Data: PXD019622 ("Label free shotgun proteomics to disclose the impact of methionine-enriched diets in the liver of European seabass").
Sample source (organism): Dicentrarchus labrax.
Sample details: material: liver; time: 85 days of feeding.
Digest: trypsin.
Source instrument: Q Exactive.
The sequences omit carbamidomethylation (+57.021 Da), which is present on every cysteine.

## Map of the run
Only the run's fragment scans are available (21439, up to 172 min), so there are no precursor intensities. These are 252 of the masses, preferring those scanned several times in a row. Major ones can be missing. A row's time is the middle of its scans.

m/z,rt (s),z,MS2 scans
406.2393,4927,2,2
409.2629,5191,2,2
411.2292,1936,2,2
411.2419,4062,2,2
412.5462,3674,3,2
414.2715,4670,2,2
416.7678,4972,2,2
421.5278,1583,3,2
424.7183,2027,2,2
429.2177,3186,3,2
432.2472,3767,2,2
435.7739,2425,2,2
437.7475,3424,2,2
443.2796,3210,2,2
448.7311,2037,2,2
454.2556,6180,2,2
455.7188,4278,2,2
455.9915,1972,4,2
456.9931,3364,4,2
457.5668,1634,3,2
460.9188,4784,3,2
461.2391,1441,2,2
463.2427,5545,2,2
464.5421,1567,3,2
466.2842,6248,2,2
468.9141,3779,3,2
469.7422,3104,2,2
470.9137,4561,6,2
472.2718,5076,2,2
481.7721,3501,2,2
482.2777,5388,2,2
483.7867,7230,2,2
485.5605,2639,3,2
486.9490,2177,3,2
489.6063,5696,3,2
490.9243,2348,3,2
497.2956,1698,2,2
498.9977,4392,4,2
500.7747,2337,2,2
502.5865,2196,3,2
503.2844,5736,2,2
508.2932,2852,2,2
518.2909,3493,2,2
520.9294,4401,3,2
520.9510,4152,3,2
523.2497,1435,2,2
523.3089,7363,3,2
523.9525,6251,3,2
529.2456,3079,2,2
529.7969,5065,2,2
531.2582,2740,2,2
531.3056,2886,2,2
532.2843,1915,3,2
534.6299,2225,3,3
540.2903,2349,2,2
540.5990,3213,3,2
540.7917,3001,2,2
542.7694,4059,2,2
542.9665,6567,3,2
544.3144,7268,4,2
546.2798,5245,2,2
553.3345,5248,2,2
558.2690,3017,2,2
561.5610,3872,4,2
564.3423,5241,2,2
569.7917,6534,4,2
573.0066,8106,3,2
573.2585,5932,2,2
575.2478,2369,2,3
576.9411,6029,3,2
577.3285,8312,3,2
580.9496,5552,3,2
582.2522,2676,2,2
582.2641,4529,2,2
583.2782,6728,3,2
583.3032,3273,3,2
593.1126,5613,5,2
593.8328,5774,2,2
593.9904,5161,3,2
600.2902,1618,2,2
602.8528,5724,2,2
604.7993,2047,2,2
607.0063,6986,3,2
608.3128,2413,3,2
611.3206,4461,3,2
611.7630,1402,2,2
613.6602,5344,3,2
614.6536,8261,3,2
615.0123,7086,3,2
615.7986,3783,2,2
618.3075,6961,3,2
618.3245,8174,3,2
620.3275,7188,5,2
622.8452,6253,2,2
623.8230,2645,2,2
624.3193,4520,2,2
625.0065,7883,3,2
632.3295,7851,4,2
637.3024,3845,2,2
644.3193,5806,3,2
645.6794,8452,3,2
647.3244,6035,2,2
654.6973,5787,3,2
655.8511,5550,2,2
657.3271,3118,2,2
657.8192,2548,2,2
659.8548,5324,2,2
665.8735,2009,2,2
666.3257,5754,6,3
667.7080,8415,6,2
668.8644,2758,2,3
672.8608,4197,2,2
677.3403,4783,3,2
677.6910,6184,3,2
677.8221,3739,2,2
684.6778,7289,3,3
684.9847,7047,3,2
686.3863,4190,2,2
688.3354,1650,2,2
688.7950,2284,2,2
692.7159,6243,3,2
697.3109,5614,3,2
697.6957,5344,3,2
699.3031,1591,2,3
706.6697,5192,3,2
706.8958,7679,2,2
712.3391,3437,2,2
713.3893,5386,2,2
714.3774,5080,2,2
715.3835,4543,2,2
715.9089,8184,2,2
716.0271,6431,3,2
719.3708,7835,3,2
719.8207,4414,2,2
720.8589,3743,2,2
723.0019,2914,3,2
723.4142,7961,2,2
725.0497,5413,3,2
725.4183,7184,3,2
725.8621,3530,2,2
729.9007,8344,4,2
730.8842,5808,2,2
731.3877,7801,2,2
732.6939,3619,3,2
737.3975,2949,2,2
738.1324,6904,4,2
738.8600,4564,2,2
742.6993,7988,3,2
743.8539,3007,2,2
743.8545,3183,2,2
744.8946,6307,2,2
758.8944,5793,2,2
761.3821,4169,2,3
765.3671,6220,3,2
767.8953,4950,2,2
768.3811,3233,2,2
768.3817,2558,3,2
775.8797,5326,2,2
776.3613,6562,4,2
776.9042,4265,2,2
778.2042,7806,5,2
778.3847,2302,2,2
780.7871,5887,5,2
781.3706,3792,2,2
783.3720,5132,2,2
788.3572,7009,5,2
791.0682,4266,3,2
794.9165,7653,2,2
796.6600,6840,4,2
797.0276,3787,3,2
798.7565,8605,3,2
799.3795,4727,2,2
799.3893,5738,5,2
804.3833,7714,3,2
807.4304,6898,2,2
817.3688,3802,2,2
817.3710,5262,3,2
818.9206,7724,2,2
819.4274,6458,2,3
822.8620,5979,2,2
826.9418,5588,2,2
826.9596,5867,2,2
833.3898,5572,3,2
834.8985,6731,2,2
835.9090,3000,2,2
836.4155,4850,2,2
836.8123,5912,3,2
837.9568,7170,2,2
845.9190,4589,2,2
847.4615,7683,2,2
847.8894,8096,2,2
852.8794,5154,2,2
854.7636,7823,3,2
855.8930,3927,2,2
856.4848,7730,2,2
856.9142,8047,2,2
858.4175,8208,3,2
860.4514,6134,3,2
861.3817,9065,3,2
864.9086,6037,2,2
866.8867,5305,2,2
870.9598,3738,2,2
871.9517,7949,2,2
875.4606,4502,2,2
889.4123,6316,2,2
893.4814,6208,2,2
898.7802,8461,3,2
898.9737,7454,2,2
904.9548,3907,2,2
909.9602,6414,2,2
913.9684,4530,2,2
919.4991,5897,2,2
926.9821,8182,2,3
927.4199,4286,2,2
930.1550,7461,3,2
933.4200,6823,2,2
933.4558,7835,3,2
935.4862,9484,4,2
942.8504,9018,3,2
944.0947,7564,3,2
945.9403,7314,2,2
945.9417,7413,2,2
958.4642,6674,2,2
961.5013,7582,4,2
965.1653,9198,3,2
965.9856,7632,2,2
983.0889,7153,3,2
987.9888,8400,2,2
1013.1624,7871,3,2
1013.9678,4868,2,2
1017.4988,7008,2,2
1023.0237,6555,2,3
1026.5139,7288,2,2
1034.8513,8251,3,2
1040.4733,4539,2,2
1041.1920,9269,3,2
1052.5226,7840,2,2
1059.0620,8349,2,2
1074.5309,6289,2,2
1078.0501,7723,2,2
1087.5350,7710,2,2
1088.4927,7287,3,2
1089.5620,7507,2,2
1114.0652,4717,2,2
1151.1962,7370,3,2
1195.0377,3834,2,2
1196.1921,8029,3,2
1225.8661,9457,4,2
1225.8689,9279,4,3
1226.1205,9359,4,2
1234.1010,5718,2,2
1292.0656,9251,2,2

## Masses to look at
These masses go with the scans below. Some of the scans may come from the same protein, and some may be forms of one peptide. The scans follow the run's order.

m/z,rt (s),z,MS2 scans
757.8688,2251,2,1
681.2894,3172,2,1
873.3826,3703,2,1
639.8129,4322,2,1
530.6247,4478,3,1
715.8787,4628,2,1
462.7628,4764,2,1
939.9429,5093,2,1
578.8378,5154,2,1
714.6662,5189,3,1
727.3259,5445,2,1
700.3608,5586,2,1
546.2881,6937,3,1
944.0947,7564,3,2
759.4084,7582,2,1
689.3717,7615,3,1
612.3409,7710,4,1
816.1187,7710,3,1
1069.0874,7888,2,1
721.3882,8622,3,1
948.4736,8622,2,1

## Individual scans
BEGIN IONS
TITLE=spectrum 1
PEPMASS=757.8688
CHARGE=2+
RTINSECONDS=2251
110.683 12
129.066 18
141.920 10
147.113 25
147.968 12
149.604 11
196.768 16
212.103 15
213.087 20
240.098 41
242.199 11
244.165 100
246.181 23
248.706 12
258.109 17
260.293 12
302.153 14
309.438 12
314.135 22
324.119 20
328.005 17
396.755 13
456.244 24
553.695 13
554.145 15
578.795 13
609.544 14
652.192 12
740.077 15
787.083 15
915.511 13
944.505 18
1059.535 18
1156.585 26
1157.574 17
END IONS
Peptide candidates: {"EQTPDENDQVIVK": "confident"}
From: RRM domain-containing protein (A0A8P4G567)
What each peak is: 147.11 is y1 | 240.10 is b2-H2O | 246.18 is y2 | 258.11 is b2 | 314.14 is internal TPD | 456.24 is internal DQVI | 578.80 is y10++ | 944.51 is y8 | 1059.54 is y9 | 1156.59 is y10

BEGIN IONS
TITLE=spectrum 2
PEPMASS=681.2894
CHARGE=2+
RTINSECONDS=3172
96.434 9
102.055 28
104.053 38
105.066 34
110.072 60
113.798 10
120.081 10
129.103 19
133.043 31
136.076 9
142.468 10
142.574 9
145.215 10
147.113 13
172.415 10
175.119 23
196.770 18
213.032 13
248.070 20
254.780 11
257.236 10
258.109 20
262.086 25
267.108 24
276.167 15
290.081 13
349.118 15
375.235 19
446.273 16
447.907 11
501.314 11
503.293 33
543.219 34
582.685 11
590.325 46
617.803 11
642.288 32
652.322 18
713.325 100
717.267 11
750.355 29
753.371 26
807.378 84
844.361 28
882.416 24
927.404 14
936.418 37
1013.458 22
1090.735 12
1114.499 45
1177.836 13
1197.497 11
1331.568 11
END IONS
Peptide candidates: {"SCTMETCAFVR": "confident"}
From: carnitine O-palmitoyltransferase (cpt1ab, A0A8C4GLE8)
What each peak is: 102.06 is E immonium | 104.05 is M immonium | 120.08 is F immonium | 133.04 is C(cam) immonium | 175.12 is y1 | 248.07 is b2 | 349.12 is b3 | 652.32 is y5 | 753.37 is y6 | 882.42 is y7 | 1013.46 is y8 | 1114.50 is y9
Probably co-isolated: HEFEVAMTCEGCSGAVTR (3+), giving 267.11 is b2 | 276.17 is y2 | 375.24 is y3 | 446.27 is y4 | 503.29 is y5 | 543.22 is b4 | 590.33 is y6 | 642.29 is b5 | 713.33 is b6 | 750.36 is y7 | 807.38 is y8 | 844.36 is b7 | 936.42 is y9 | 1197.50 is y11

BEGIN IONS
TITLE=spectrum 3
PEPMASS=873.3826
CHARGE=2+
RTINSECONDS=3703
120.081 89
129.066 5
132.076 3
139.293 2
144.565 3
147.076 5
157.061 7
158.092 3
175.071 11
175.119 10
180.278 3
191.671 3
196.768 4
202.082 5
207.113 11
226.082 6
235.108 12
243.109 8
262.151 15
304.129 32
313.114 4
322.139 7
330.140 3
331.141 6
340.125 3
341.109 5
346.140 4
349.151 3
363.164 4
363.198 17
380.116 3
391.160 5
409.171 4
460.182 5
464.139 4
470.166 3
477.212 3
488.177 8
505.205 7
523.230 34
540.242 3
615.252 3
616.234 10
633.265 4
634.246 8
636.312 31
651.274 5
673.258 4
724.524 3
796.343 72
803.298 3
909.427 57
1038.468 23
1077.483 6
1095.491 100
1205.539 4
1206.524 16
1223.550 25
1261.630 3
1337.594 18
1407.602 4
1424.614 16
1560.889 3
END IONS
Peptide candidates: {"SSFSNQGEICLCTSR": "confident"}
From: 2-aminomuconic semialdehyde dehydrogenase (aldh8a1, A0A8C4E694)
What each peak is: 120.08 is F immonium | 147.08 is a2 | 157.06 is b2-H2O | 158.09 is y1-NH3 | 175.07 is b2 | 175.12 is y1 | 202.08 is internal SN | 207.11 is internal SF-CO | 235.11 is internal SF | 243.11 is internal NQ | 262.15 is y2 | 304.13 is b3-H2O | 322.14 is b3 | 330.14 is internal SNQ | 331.14 is internal FSN-H2O | 349.15 is internal FSN | 363.20 is y3 | 391.16 is b4-H2O | 409.17 is b4 | 460.18 is internal GEIC | 477.21 is internal FSNQ | 505.21 is b5-H2O | 523.23 is y4 | 633.27 is b6-H2O | 634.25 is b6-NH3 | 636.31 is y5 | 651.27 is b6 | 796.34 is y6 | 909.43 is y7 | 1038.47 is y8 | 1077.48 is y9-H2O | 1095.49 is y9 | 1337.59 is y11 | 1407.60 is y12-NH3 | 1424.61 is y12

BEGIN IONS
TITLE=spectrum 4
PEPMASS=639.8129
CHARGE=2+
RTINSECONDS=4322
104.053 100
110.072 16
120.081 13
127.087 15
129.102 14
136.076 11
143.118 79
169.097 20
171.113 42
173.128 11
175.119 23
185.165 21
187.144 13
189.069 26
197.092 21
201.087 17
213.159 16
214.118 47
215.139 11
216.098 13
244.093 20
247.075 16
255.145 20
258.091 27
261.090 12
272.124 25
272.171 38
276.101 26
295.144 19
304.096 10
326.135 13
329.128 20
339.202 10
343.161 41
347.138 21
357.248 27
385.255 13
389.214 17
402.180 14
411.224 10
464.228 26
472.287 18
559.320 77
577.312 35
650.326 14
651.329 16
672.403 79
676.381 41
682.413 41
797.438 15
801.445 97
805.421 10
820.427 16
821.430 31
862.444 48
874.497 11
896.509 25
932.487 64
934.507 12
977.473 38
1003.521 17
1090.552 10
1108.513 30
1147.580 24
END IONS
Peptide candidates: {"MGSAMELSSIPR": "confident"}
From: Catenin (cadherin-associated protein), delta 1 (A0A8C4H626)
What each peak is: 104.05 is M immonium | 175.12 is y1 | 189.07 is b2 | 216.10 is internal GSA | 255.15 is y2-NH3 | 258.09 is b3-H2O | 261.09 is internal ME | 272.17 is y2 | 276.10 is b3 | 329.13 is b4-H2O | 347.14 is b4 | 385.26 is y3 | 472.29 is y4 | 559.32 is y5 | 672.40 is y6 | 801.45 is y7 | 932.49 is y8 | 1003.52 is y9 | 1090.55 is y10 | 1147.58 is y11

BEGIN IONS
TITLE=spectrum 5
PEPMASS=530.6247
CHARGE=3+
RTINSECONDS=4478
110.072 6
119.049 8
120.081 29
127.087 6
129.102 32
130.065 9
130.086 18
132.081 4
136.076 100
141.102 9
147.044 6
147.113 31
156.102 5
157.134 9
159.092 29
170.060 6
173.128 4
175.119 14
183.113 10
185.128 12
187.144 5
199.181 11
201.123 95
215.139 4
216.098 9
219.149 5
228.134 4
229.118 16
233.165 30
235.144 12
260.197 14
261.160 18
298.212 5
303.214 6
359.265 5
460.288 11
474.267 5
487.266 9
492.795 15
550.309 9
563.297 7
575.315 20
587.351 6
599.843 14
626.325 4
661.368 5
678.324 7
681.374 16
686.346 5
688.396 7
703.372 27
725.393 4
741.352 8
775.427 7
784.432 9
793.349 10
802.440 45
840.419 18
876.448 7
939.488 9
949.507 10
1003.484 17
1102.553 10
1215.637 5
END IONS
Peptide candidates: {"DLYVDGRPSVEVLK": "confident"}
From: Serine/threonine-protein phosphatase (ppp3ccb, A0A8C4IHB8)
What each peak is: 129.10 is y1-H2O | 130.09 is y1-NH3 | 136.08 is Y immonium | 147.11 is y1 | 201.12 is a2 | 229.12 is b2 | 260.20 is y2 | 359.27 is y3 | 492.80 is y9++ | 550.31 is y10++ | 599.84 is y11++ | 681.37 is y12++ | 1003.48 is b9 | 1102.55 is b10

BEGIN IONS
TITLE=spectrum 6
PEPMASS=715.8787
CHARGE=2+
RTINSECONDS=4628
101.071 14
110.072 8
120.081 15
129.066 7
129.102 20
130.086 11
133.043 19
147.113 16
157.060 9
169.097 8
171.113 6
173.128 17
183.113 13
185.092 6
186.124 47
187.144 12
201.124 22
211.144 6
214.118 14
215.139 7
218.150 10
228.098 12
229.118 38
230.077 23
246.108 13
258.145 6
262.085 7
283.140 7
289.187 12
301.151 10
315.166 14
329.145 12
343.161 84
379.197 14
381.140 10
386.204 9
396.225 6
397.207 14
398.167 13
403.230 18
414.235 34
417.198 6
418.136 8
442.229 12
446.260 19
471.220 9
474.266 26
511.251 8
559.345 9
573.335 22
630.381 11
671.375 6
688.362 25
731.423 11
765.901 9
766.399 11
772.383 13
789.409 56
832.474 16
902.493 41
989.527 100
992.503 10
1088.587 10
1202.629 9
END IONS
Peptide candidates: {"IDNVSLTDVANAAK": "confident"}
From: Ubiquinol-cytochrome c reductase core protein 2b (uqcrc2b, A0A8C4GX92)
What each peak is: 129.10 is y1-H2O | 130.09 is y1-NH3 | 147.11 is y1 | 171.11 is internal VA | 186.12 is internal NV-CO | 187.14 is internal LT-CO | 201.12 is a2 | 214.12 is internal NV | 215.14 is internal LT | 218.15 is y2 | 229.12 is b2 | 230.08 is internal DN | 283.14 is internal NVS-H2O | 289.19 is y3 | 301.15 is internal NVS | 315.17 is a3 | 329.15 is internal DNV | 343.16 is b3 | 386.20 is y4-NH3 | 403.23 is y4 | 414.24 is a4 | 417.20 is internal SLTD | 442.23 is b4 | 474.27 is y5 | 511.25 is b5-H2O | 573.34 is y6 | 688.36 is y7 | 772.38 is y8-NH3 | 789.41 is y8 | 902.49 is y9 | 989.53 is y10 | 1088.59 is y11 | 1202.63 is y12

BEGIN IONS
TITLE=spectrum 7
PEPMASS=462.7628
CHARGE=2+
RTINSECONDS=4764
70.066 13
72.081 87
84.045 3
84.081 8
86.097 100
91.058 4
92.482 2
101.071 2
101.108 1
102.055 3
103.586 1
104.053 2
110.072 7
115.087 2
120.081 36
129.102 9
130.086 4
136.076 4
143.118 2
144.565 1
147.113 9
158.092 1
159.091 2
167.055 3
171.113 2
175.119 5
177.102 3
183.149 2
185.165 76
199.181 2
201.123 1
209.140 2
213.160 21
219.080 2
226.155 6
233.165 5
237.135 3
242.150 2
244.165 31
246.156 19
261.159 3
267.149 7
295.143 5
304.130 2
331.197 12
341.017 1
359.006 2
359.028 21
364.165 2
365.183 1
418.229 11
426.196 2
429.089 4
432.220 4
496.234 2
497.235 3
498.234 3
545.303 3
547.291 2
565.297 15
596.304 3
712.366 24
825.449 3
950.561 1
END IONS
Peptide candidates: {"VLFFSSPK": "confident"}
From: 26S proteasome non-ATPase regulatory subunit 8 (psmd8, A0A8P4KF34)
What each peak is: 70.07 is P immonium | 72.08 is V immonium | 84.08 is K-NH3 immonium | 86.10 is L/I immonium | 101.11 is K immonium | 120.08 is F immonium | 129.10 is y1-H2O | 130.09 is y1-NH3 | 147.11 is y1 | 185.17 is a2 | 213.16 is b2 | 226.16 is y2-H2O | 233.17 is internal LF-CO | 244.17 is y2 | 261.16 is internal LF | 267.15 is internal FF-CO | 295.14 is internal FF | 331.20 is y3 | 418.23 is y4 | 547.29 is y5-H2O | 565.30 is y5 | 712.37 is y6 | 825.45 is y7

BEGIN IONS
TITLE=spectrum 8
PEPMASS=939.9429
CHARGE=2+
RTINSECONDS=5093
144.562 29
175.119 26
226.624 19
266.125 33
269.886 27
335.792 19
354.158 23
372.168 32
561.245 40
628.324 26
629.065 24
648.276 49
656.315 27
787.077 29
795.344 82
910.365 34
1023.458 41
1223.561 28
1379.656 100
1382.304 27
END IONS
Peptide candidates: {"FSHQGVSLIDFSPCER": "confident"}
From: Eukaryotic translation initiation factor 3 subunit B (EIF3B, A0A8C4FBR0)
What each peak is: 175.12 is y1 | 266.13 is internal HQ | 354.16 is b3-H2O | 372.17 is b3 | 561.25 is y4 | 648.28 is y5 | 656.32 is b6 | 795.34 is y6 | 910.37 is y7 | 1023.46 is y8 | 1223.56 is y10 | 1379.66 is y12

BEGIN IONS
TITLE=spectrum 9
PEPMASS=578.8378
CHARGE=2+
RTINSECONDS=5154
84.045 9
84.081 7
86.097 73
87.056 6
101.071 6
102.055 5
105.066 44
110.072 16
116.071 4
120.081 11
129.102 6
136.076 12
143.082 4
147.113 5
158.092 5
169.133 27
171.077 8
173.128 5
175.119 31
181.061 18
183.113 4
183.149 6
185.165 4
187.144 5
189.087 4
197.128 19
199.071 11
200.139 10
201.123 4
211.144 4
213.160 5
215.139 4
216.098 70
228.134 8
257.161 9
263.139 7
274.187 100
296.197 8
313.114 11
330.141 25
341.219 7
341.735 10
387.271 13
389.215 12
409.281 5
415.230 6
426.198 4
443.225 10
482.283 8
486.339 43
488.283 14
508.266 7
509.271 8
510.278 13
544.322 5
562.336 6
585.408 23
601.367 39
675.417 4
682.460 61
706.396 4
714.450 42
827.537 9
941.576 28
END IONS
Peptide candidates: {"SQNLLLVDVR": "confident"}
From: Rhodanese domain-containing protein (tstd1, A0A8P4GGM2)
What each peak is: 84.05 is Q-NH3 immonium | 86.10 is L/I immonium | 87.06 is N immonium | 101.07 is Q immonium | 158.09 is y1-NH3 | 175.12 is y1 | 185.17 is internal LV-CO | 199.07 is b2-NH3 | 200.14 is internal NL-CO | 213.16 is internal LV | 216.10 is b2 | 228.13 is internal NL | 257.16 is y2-NH3 | 274.19 is y2 | 313.11 is b3-NH3 | 330.14 is b3 | 341.22 is internal NLL | 389.22 is y3 | 415.23 is a4 | 426.20 is b4-NH3 | 443.23 is b4 | 488.28 is y4 | 601.37 is y5 | 714.45 is y6 | 827.54 is y7 | 941.58 is y8

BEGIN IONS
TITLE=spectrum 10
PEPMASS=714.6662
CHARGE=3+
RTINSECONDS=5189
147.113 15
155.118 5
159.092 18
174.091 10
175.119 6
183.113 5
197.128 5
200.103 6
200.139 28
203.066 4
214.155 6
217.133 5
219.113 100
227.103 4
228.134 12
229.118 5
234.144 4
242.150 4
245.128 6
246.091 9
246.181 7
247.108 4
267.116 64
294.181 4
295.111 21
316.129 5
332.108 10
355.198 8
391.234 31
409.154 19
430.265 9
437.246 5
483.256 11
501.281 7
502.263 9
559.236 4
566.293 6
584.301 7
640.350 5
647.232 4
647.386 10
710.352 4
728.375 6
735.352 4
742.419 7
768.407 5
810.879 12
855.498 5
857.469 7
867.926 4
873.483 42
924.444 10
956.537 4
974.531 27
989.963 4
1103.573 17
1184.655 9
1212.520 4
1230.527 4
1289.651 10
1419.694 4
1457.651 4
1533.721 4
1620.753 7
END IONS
Peptide candidates: {"YMNISDEWETPEKQPFK": "confident"}
From: Eukaryotic translation initiation factor 3 subunit B (EIF3B, A0A8C4FBR0)
What each peak is: 147.11 is y1 | 159.09 is W immonium | 200.14 is internal NI-CO | 203.07 is internal SD | 217.13 is internal PF-CO | 227.10 is internal PE | 228.13 is internal NI | 245.13 is internal PF | 246.09 is internal MN | 267.12 is a2 | 294.18 is y2 | 295.11 is b2 | 316.13 is internal EW | 332.11 is internal SDE | 355.20 is internal PEK | 391.23 is y3 | 409.15 is b3 | 437.25 is y7++ | 483.26 is internal PEKQ | 501.28 is y4-H2O | 502.26 is y4-NH3 | 647.39 is y5 | 810.88 is y13++ | 873.48 is y7 | 924.44 is y15++ | 974.53 is y8 | 989.96 is y16++ | 1103.57 is y9 | 1289.65 is y10 | 1533.72 is y12 | 1620.75 is y13

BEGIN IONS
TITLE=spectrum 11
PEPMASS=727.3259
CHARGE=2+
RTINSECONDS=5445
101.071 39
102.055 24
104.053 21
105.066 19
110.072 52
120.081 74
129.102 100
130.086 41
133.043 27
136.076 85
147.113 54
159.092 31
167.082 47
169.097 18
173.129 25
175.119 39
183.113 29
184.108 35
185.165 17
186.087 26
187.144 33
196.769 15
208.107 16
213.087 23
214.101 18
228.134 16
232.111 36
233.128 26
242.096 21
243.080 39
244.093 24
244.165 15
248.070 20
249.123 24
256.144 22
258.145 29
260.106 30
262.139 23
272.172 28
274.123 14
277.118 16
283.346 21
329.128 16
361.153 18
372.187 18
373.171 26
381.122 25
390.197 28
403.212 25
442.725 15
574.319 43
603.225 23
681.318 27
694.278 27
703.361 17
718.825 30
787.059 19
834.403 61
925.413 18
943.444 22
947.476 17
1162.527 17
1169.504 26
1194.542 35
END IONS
Peptide candidates: {"QMSCLMEALQDK": "confident"}
From: Golgi apparatus protein 1 (glg1a, A0A8C4H8F3)
What each peak is: 101.07 is a1 | 102.06 is E immonium | 104.05 is M immonium | 129.10 is y1-H2O | 130.09 is y1-NH3 | 133.04 is C(cam) immonium | 147.11 is y1 | 232.11 is a2 | 242.10 is b2-H2O | 243.08 is b2-NH3 | 260.11 is b2 | 262.14 is y2 | 329.13 is b3-H2O | 361.15 is internal SCL | 372.19 is y3-H2O | 373.17 is y3-NH3 | 390.20 is y3 | 574.32 is y5 | 603.23 is b5-NH3 | 703.36 is y6 | 834.40 is y7 | 1194.54 is y10

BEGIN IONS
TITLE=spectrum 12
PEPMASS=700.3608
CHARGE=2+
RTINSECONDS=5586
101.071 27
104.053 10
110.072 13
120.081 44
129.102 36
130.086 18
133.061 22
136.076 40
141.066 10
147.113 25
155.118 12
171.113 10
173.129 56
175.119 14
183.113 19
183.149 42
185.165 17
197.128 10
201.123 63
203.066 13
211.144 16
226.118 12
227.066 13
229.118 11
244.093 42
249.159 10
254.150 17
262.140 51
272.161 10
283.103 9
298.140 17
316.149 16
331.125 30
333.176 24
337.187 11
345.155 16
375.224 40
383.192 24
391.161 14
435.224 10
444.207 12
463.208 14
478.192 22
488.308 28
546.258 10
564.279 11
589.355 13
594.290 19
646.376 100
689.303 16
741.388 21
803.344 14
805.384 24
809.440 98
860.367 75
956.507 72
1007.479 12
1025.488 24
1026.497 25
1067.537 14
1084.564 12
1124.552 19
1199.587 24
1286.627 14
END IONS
Peptide candidates: {"LSDQFYGTLIDK": "confident"}
From: Programmed cell death protein 6 (PDCD6, E6ZID5)
What each peak is: 101.07 is Q immonium | 120.08 is F immonium | 129.10 is y1-H2O | 130.09 is y1-NH3 | 136.08 is Y immonium | 147.11 is y1 | 173.13 is a2 | 183.11 is b2-H2O | 201.12 is b2 | 203.07 is internal SD | 229.12 is internal ID | 244.09 is internal DQ | 254.15 is internal GTL-H2O | 262.14 is y2 | 272.16 is internal GTL | 298.14 is b3-H2O | 316.15 is b3 | 331.13 is internal SDQ | 375.22 is y3 | 391.16 is internal DQF | 435.22 is internal YGTL | 444.21 is b4 | 478.19 is internal SDQF | 488.31 is y4 | 589.36 is y5 | 646.38 is y6 | 809.44 is y7 | 956.51 is y8 | 1007.48 is b9-H2O | 1025.49 is b9 | 1026.50 is b9 isotope | 1067.54 is y9-NH3 | 1084.56 is y9 | 1199.59 is y10 | 1286.63 is y11

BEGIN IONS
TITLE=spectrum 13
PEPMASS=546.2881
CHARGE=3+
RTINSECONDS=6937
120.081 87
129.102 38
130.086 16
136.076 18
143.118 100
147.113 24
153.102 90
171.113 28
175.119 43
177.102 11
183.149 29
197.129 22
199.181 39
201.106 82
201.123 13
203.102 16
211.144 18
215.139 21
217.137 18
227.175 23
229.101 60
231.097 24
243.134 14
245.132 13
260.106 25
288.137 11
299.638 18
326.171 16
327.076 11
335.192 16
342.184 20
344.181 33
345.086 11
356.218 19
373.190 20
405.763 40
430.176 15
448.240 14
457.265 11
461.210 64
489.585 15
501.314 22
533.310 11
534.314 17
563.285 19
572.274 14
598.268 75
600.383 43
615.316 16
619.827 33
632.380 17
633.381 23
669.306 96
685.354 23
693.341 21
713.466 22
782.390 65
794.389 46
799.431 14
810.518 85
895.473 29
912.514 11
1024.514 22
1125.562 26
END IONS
Peptide candidates: {"GLPMLTELLAHGNDR": "confident"}
From: Catenin (cadherin-associated protein), delta 1 (A0A8C4H626)
What each peak is: 143.12 is a2 | 153.10 is b2-H2O | 171.11 is b2 | 175.12 is y1 | 299.64 is y5++ | 326.17 is internal LTE-H2O | 342.18 is internal LPM | 344.18 is internal LTE | 356.22 is internal ELL | 448.24 is y8++ | 457.27 is internal LTEL | 461.21 is y4 | 489.59 is y13+++ | 563.29 is y10++ | 572.27 is internal PMLTE | 598.27 is y5 | 619.83 is y11++ | 669.31 is y6 | 685.35 is y12++ | 782.39 is y7 | 895.47 is y8 | 1024.51 is y9 | 1125.56 is y10

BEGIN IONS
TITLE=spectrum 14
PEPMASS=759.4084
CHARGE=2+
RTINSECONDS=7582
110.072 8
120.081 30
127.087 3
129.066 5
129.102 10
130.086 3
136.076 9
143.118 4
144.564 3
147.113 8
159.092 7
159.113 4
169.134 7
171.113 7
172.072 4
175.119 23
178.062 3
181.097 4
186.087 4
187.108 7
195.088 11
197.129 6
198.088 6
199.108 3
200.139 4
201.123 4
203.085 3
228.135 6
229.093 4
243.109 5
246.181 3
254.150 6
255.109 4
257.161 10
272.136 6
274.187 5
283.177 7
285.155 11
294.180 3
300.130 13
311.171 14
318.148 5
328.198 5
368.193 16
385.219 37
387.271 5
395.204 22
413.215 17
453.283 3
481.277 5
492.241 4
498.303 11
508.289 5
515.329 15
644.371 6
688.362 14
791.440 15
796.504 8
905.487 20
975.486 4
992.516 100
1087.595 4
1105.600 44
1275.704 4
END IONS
Peptide candidates: {"GAGGGLISNFEQLVR": "confident"}
From: Transmembrane protein 38B (tmem38b, A0A8C4GE83)
What each peak is: 120.08 is F immonium | 129.07 is b2 | 143.12 is internal GL-CO | 171.11 is internal GL | 172.07 is internal GGG | 175.12 is y1 | 186.09 is b3 | 201.12 is internal IS | 228.14 is internal GGL | 243.11 is b4 | 257.16 is y2-NH3 | 272.14 is a5 | 274.19 is y2 | 285.16 is internal GGGL | 300.13 is b5 | 385.22 is a6 | 387.27 is y3 | 395.20 is b6-H2O | 413.22 is b6 | 498.30 is y4-NH3 | 508.29 is b7-H2O | 515.33 is y4 | 644.37 is y5 | 791.44 is y6 | 905.49 is y7 | 975.49 is y8-NH3 | 992.52 is y8 | 1087.60 is y9-H2O | 1105.60 is y9 | 1275.70 is y11

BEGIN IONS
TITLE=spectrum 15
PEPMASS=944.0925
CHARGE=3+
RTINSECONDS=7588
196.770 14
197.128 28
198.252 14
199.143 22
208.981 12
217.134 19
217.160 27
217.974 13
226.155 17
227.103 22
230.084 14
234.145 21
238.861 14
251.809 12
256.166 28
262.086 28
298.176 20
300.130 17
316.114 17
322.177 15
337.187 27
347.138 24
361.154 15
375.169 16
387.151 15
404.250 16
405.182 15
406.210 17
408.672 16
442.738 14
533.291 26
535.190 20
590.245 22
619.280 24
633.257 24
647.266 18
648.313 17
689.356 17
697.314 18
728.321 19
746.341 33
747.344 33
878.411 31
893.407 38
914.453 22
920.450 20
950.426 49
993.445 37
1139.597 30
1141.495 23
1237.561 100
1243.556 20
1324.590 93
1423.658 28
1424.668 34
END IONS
Peptide candidates: {"VM[Oxidation]QEEIFGPVTCVSPFDTEDEAVSK": "fairly confident"}
From: 2-aminomuconic semialdehyde dehydrogenase (aldh8a1, A0A8C4E694)
What each peak is: 197.13 is internal PV | 234.15 is y2 | 262.09 is internal TC | 298.18 is internal PVT | 316.11 is internal DEA | 347.14 is internal CVS | 361.15 is internal VTC | 375.17 is b3 | 387.15 is internal QEE | 404.25 is y4 | 533.29 is y5 | 590.25 is internal PFDTE | 619.28 is y11++ | 633.26 is b5 | 648.31 is y6 | 728.32 is b6-H2O | 746.34 is b6 | 878.41 is y8 | 893.41 is b7 | 950.43 is b8 | 993.45 is y9 | 1237.56 is y11 | 1324.59 is y12 | 1423.66 is y13 | 1424.67 is y13 isotope

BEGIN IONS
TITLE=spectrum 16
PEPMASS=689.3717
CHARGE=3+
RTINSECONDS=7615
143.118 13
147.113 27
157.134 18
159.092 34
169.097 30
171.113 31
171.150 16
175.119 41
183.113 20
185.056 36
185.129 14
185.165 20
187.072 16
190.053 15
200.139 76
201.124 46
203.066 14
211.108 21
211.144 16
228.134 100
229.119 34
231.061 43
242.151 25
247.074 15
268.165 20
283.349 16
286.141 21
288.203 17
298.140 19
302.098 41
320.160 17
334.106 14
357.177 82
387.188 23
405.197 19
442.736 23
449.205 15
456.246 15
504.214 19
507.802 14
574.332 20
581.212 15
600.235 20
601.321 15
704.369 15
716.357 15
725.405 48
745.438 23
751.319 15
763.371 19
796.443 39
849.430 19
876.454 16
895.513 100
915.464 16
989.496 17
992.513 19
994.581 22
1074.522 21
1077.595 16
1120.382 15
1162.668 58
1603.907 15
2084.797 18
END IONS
Peptide candidates: {"NLEVYGLDPAVVATALQHR": "confident"}
From: Eukaryotic translation initiation factor 2D (A0A8C4F157)
What each peak is: 175.12 is y1 | 200.14 is a2 | 211.11 is b2-NH3 | 228.13 is b2 | 268.17 is internal PAV | 286.14 is internal GLD | 320.16 is internal VYG | 357.18 is b3 | 449.21 is internal EVYG | 456.25 is b4 | 725.41 is y6 | 796.44 is y7 | 895.51 is y8 | 994.58 is y9 | 1162.67 is y11

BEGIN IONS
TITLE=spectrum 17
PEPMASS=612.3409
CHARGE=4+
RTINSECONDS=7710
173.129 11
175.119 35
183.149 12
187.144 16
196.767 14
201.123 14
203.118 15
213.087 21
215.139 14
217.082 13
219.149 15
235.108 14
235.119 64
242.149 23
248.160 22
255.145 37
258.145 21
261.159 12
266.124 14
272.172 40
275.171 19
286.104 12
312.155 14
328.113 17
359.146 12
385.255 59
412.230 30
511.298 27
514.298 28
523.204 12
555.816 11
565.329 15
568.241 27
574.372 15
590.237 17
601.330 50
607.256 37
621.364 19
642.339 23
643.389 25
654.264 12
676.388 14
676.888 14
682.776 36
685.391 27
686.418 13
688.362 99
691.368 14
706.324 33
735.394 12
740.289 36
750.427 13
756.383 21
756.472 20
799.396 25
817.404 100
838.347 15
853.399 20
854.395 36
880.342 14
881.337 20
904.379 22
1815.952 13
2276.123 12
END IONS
Peptide candidates: {"HPILLKDPDVLQFLESSELPR": "confident"}
From: Sorting nexin-2 (snx2, A0A8P4FZ83)
What each peak is: 175.12 is y1 | 213.09 is internal DP | 217.08 is internal ES | 235.12 is b2 | 242.15 is internal LQ | 255.15 is y2-NH3 | 261.16 is internal FL | 272.17 is y2 | 312.16 is internal PDV | 328.11 is internal DPD | 385.26 is y3 | 514.30 is y4 | 555.82 is b10-H2O++ | 574.37 is b5 | 601.33 is y5 | 621.36 is b11++ | 676.39 is b12-H2O++ | 676.89 is b12-NH3++ | 685.39 is b12++ | 688.36 is y6 | 799.40 is y7-H2O | 817.40 is y7

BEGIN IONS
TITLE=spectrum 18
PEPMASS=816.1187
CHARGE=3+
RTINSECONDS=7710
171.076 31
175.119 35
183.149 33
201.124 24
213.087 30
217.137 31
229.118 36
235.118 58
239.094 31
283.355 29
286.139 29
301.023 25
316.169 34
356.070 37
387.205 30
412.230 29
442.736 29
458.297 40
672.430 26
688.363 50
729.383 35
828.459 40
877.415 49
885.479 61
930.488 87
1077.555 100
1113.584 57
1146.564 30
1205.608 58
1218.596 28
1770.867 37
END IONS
Same neutral mass as scan 17, in a different charge state and at about the same time. Shared peaks include scan 17's b2, y1 and y6.
Peptide candidates: {"HPILLKDPDVLQFLESSELPR": "fairly confident"}
From: Sorting nexin-2 (snx2, A0A8P4FZ83)
What each peak is: 175.12 is y1 | 235.12 is b2 | 688.36 is y6 | 930.49 is y8 | 1077.56 is y9 | 1205.61 is y10

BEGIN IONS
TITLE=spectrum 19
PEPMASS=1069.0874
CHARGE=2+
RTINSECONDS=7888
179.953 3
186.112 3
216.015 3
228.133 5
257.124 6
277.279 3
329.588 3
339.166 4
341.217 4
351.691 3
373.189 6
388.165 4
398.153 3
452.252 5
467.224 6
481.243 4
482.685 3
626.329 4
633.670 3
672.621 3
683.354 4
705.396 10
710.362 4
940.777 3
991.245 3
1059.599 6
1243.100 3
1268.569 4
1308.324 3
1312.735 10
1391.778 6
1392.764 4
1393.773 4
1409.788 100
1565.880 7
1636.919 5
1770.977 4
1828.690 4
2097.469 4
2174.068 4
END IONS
Peptide candidates: {"LMQQAGVPPGVVNIVFGTGPR": "fairly confident"}
From: 2-aminomuconic semialdehyde dehydrogenase (aldh8a1, A0A8C4E694)
What each peak is: 228.13 is internal NI | 257.12 is internal QQ | 373.19 is b3 | 388.17 is internal MQQ | 705.40 is y14++ | 710.36 is b7-H2O | 1059.60 is y10 | 1312.74 is y13 | 1391.78 is y14-H2O | 1392.76 is y14-NH3 | 1393.77 is y14-NH3 isotope | 1409.79 is y14 | 1565.88 is y16 | 1636.92 is y17

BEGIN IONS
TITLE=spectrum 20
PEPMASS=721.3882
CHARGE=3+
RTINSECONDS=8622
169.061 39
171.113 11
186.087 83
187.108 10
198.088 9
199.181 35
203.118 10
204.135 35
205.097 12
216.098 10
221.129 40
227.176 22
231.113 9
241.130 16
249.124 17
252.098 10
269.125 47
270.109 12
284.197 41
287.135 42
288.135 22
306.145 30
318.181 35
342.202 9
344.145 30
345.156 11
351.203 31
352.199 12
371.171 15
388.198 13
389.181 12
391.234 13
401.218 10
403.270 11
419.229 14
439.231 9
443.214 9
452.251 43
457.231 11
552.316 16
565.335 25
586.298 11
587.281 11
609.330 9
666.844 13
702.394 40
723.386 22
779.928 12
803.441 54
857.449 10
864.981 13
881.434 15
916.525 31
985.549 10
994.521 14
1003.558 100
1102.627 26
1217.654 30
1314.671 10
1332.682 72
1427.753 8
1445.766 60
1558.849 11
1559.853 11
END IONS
Peptide candidates: {"ANTFGLILDDVSLTHLTFGK": "confident"}
From: Prohibitin (A0A8P4G4F4)
What each peak is: 169.06 is b2-NH3 | 171.11 is internal GL | 186.09 is b2 | 187.11 is y2-NH3 | 198.09 is internal NT-H2O | 199.18 is internal LI-CO | 204.14 is y2 | 205.10 is internal FG | 216.10 is internal NT | 221.13 is internal TF-CO | 227.18 is internal LI | 231.11 is internal TF-H2O | 249.12 is internal TF | 269.13 is b3-H2O | 270.11 is b3-NH3 | 284.20 is internal GLI | 287.14 is b3 | 288.14 is internal TFG-H2O | 306.15 is internal TFG | 318.18 is internal FGL | 342.20 is internal ILD | 344.15 is internal LDD | 351.20 is y3 | 352.20 is internal LTH | 419.23 is internal TFGL | 439.23 is internal SLTH | 443.21 is internal LDDV | 452.25 is y4 | 457.23 is internal ILDD | 565.34 is y5 | 586.30 is b6-H2O | 587.28 is b6-NH3 | 609.33 is y11++ | 666.84 is y12++ | 702.39 is y6 | 723.39 is y13++ | 779.93 is y14++ | 803.44 is y7 | 864.98 is y16++ | 916.53 is y8 | 985.55 is y9-H2O | 1003.56 is y9 | 1102.63 is y10 | 1217.65 is y11 | 1314.67 is y12-H2O | 1332.68 is y12 | 1427.75 is y13-H2O | 1445.77 is y13 | 1558.85 is y14 | 1559.85 is y14 isotope

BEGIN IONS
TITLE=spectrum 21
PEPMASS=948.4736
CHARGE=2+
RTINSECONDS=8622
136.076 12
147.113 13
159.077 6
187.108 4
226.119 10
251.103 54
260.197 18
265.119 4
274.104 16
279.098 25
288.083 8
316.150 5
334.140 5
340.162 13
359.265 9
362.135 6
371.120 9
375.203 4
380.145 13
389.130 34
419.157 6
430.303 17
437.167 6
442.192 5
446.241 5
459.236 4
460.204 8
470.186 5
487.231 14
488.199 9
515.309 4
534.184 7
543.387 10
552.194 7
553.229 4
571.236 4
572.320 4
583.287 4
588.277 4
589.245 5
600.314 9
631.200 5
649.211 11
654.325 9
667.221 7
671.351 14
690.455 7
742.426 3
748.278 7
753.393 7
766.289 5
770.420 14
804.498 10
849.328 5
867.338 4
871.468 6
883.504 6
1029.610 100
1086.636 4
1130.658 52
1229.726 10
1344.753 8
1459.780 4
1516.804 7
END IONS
Peptide candidates: {"DYTGDDVTPQNFLAVLK": "confident"}
From: Legumain (lgmn, A0A8C4EJ17)
What each peak is: 136.08 is Y immonium | 147.11 is y1 | 159.08 is internal TG | 226.12 is internal PQ | 251.10 is a2 | 260.20 is y2 | 265.12 is internal YT | 274.10 is internal TGD | 279.10 is b2 | 288.08 is internal GDD | 316.15 is internal DVT | 340.16 is internal PQN | 359.27 is y3 | 362.14 is b3-H2O | 375.20 is internal NFL | 380.15 is b3 | 389.13 is internal TGDD | 419.16 is b4-H2O | 430.30 is y4 | 437.17 is b4 | 446.24 is internal NFLA | 487.23 is internal PQNF | 515.31 is y9++ | 534.18 is b5-H2O | 543.39 is y5 | 552.19 is b5 | 600.31 is internal PQNFL | 649.21 is b6-H2O | 667.22 is b6 | 671.35 is internal PQNFLA | 690.46 is y6 | 748.28 is b7-H2O | 766.29 is b7 | 804.50 is y7 | 849.33 is b8-H2O | 867.34 is b8 | 1029.61 is y9 | 1130.66 is y10 | 1229.73 is y11 | 1344.75 is y12 | 1459.78 is y13 | 1516.80 is y14

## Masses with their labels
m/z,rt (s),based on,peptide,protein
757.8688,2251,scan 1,EQTPDENDQVIVK,RRM domain-containing protein (A0A8P4G567)
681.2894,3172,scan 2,SCTMETCAFVR,cpt1ab
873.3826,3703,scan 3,SSFSNQGEICLCTSR,aldh8a1
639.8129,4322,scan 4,MGSAMELSSIPR,"Catenin (cadherin-associated protein), delta 1 (A0A8C4H626)"
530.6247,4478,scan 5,DLYVDGRPSVEVLK,ppp3ccb
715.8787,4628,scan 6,IDNVSLTDVANAAK,uqcrc2b
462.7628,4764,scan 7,VLFFSSPK,psmd8
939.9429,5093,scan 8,FSHQGVSLIDFSPCER,EIF3B
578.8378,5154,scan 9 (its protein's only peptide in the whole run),SQNLLLVDVR,tstd1 (rests on one peptide)
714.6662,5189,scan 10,YMNISDEWETPEKQPFK,EIF3B
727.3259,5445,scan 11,QMSCLMEALQDK,glg1a
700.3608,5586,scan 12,LSDQFYGTLIDK,PDCD6
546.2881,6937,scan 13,GLPMLTELLAHGNDR,"Catenin (cadherin-associated protein), delta 1 (A0A8C4H626)"
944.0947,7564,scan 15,VM[Oxidation]QEEIFGPVTCVSPFDTEDEAVSK,aldh8a1
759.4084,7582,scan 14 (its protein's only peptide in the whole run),GAGGGLISNFEQLVR,tmem38b (rests on one peptide)
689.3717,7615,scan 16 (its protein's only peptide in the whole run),NLEVYGLDPAVVATALQHR,Eukaryotic translation initiation factor 2D (A0A8C4F157) (rests on one peptide)
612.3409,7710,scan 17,HPILLKDPDVLQFLESSELPR,snx2
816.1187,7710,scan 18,HPILLKDPDVLQFLESSELPR,snx2
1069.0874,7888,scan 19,LMQQAGVPPGVVNIVFGTGPR,aldh8a1
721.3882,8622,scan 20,ANTFGLILDDVSLTHLTFGK,Prohibitin (A0A8P4G4F4)
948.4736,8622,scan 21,DYTGDDVTPQNFLAVLK,lgmn

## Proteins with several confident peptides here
- Scans 3, 15 and 19: 3 peptides of 2-aminomuconic semialdehyde dehydrogenase (aldh8a1, A0A8C4E694). These scans cover residues 192-212, 277-291 and 386-410 of its 486 residues.
- Scans 4 and 13: 2 peptides of Catenin (cadherin-associated protein), delta 1 (A0A8C4H626). These scans cover residues 244-255 and 707-721 of its 934 residues.
- Scans 8 and 10: 2 peptides of Eukaryotic translation initiation factor 3 subunit B (EIF3B, A0A8C4FBR0). These scans cover residues 139-155 and 238-253 of its 680 residues.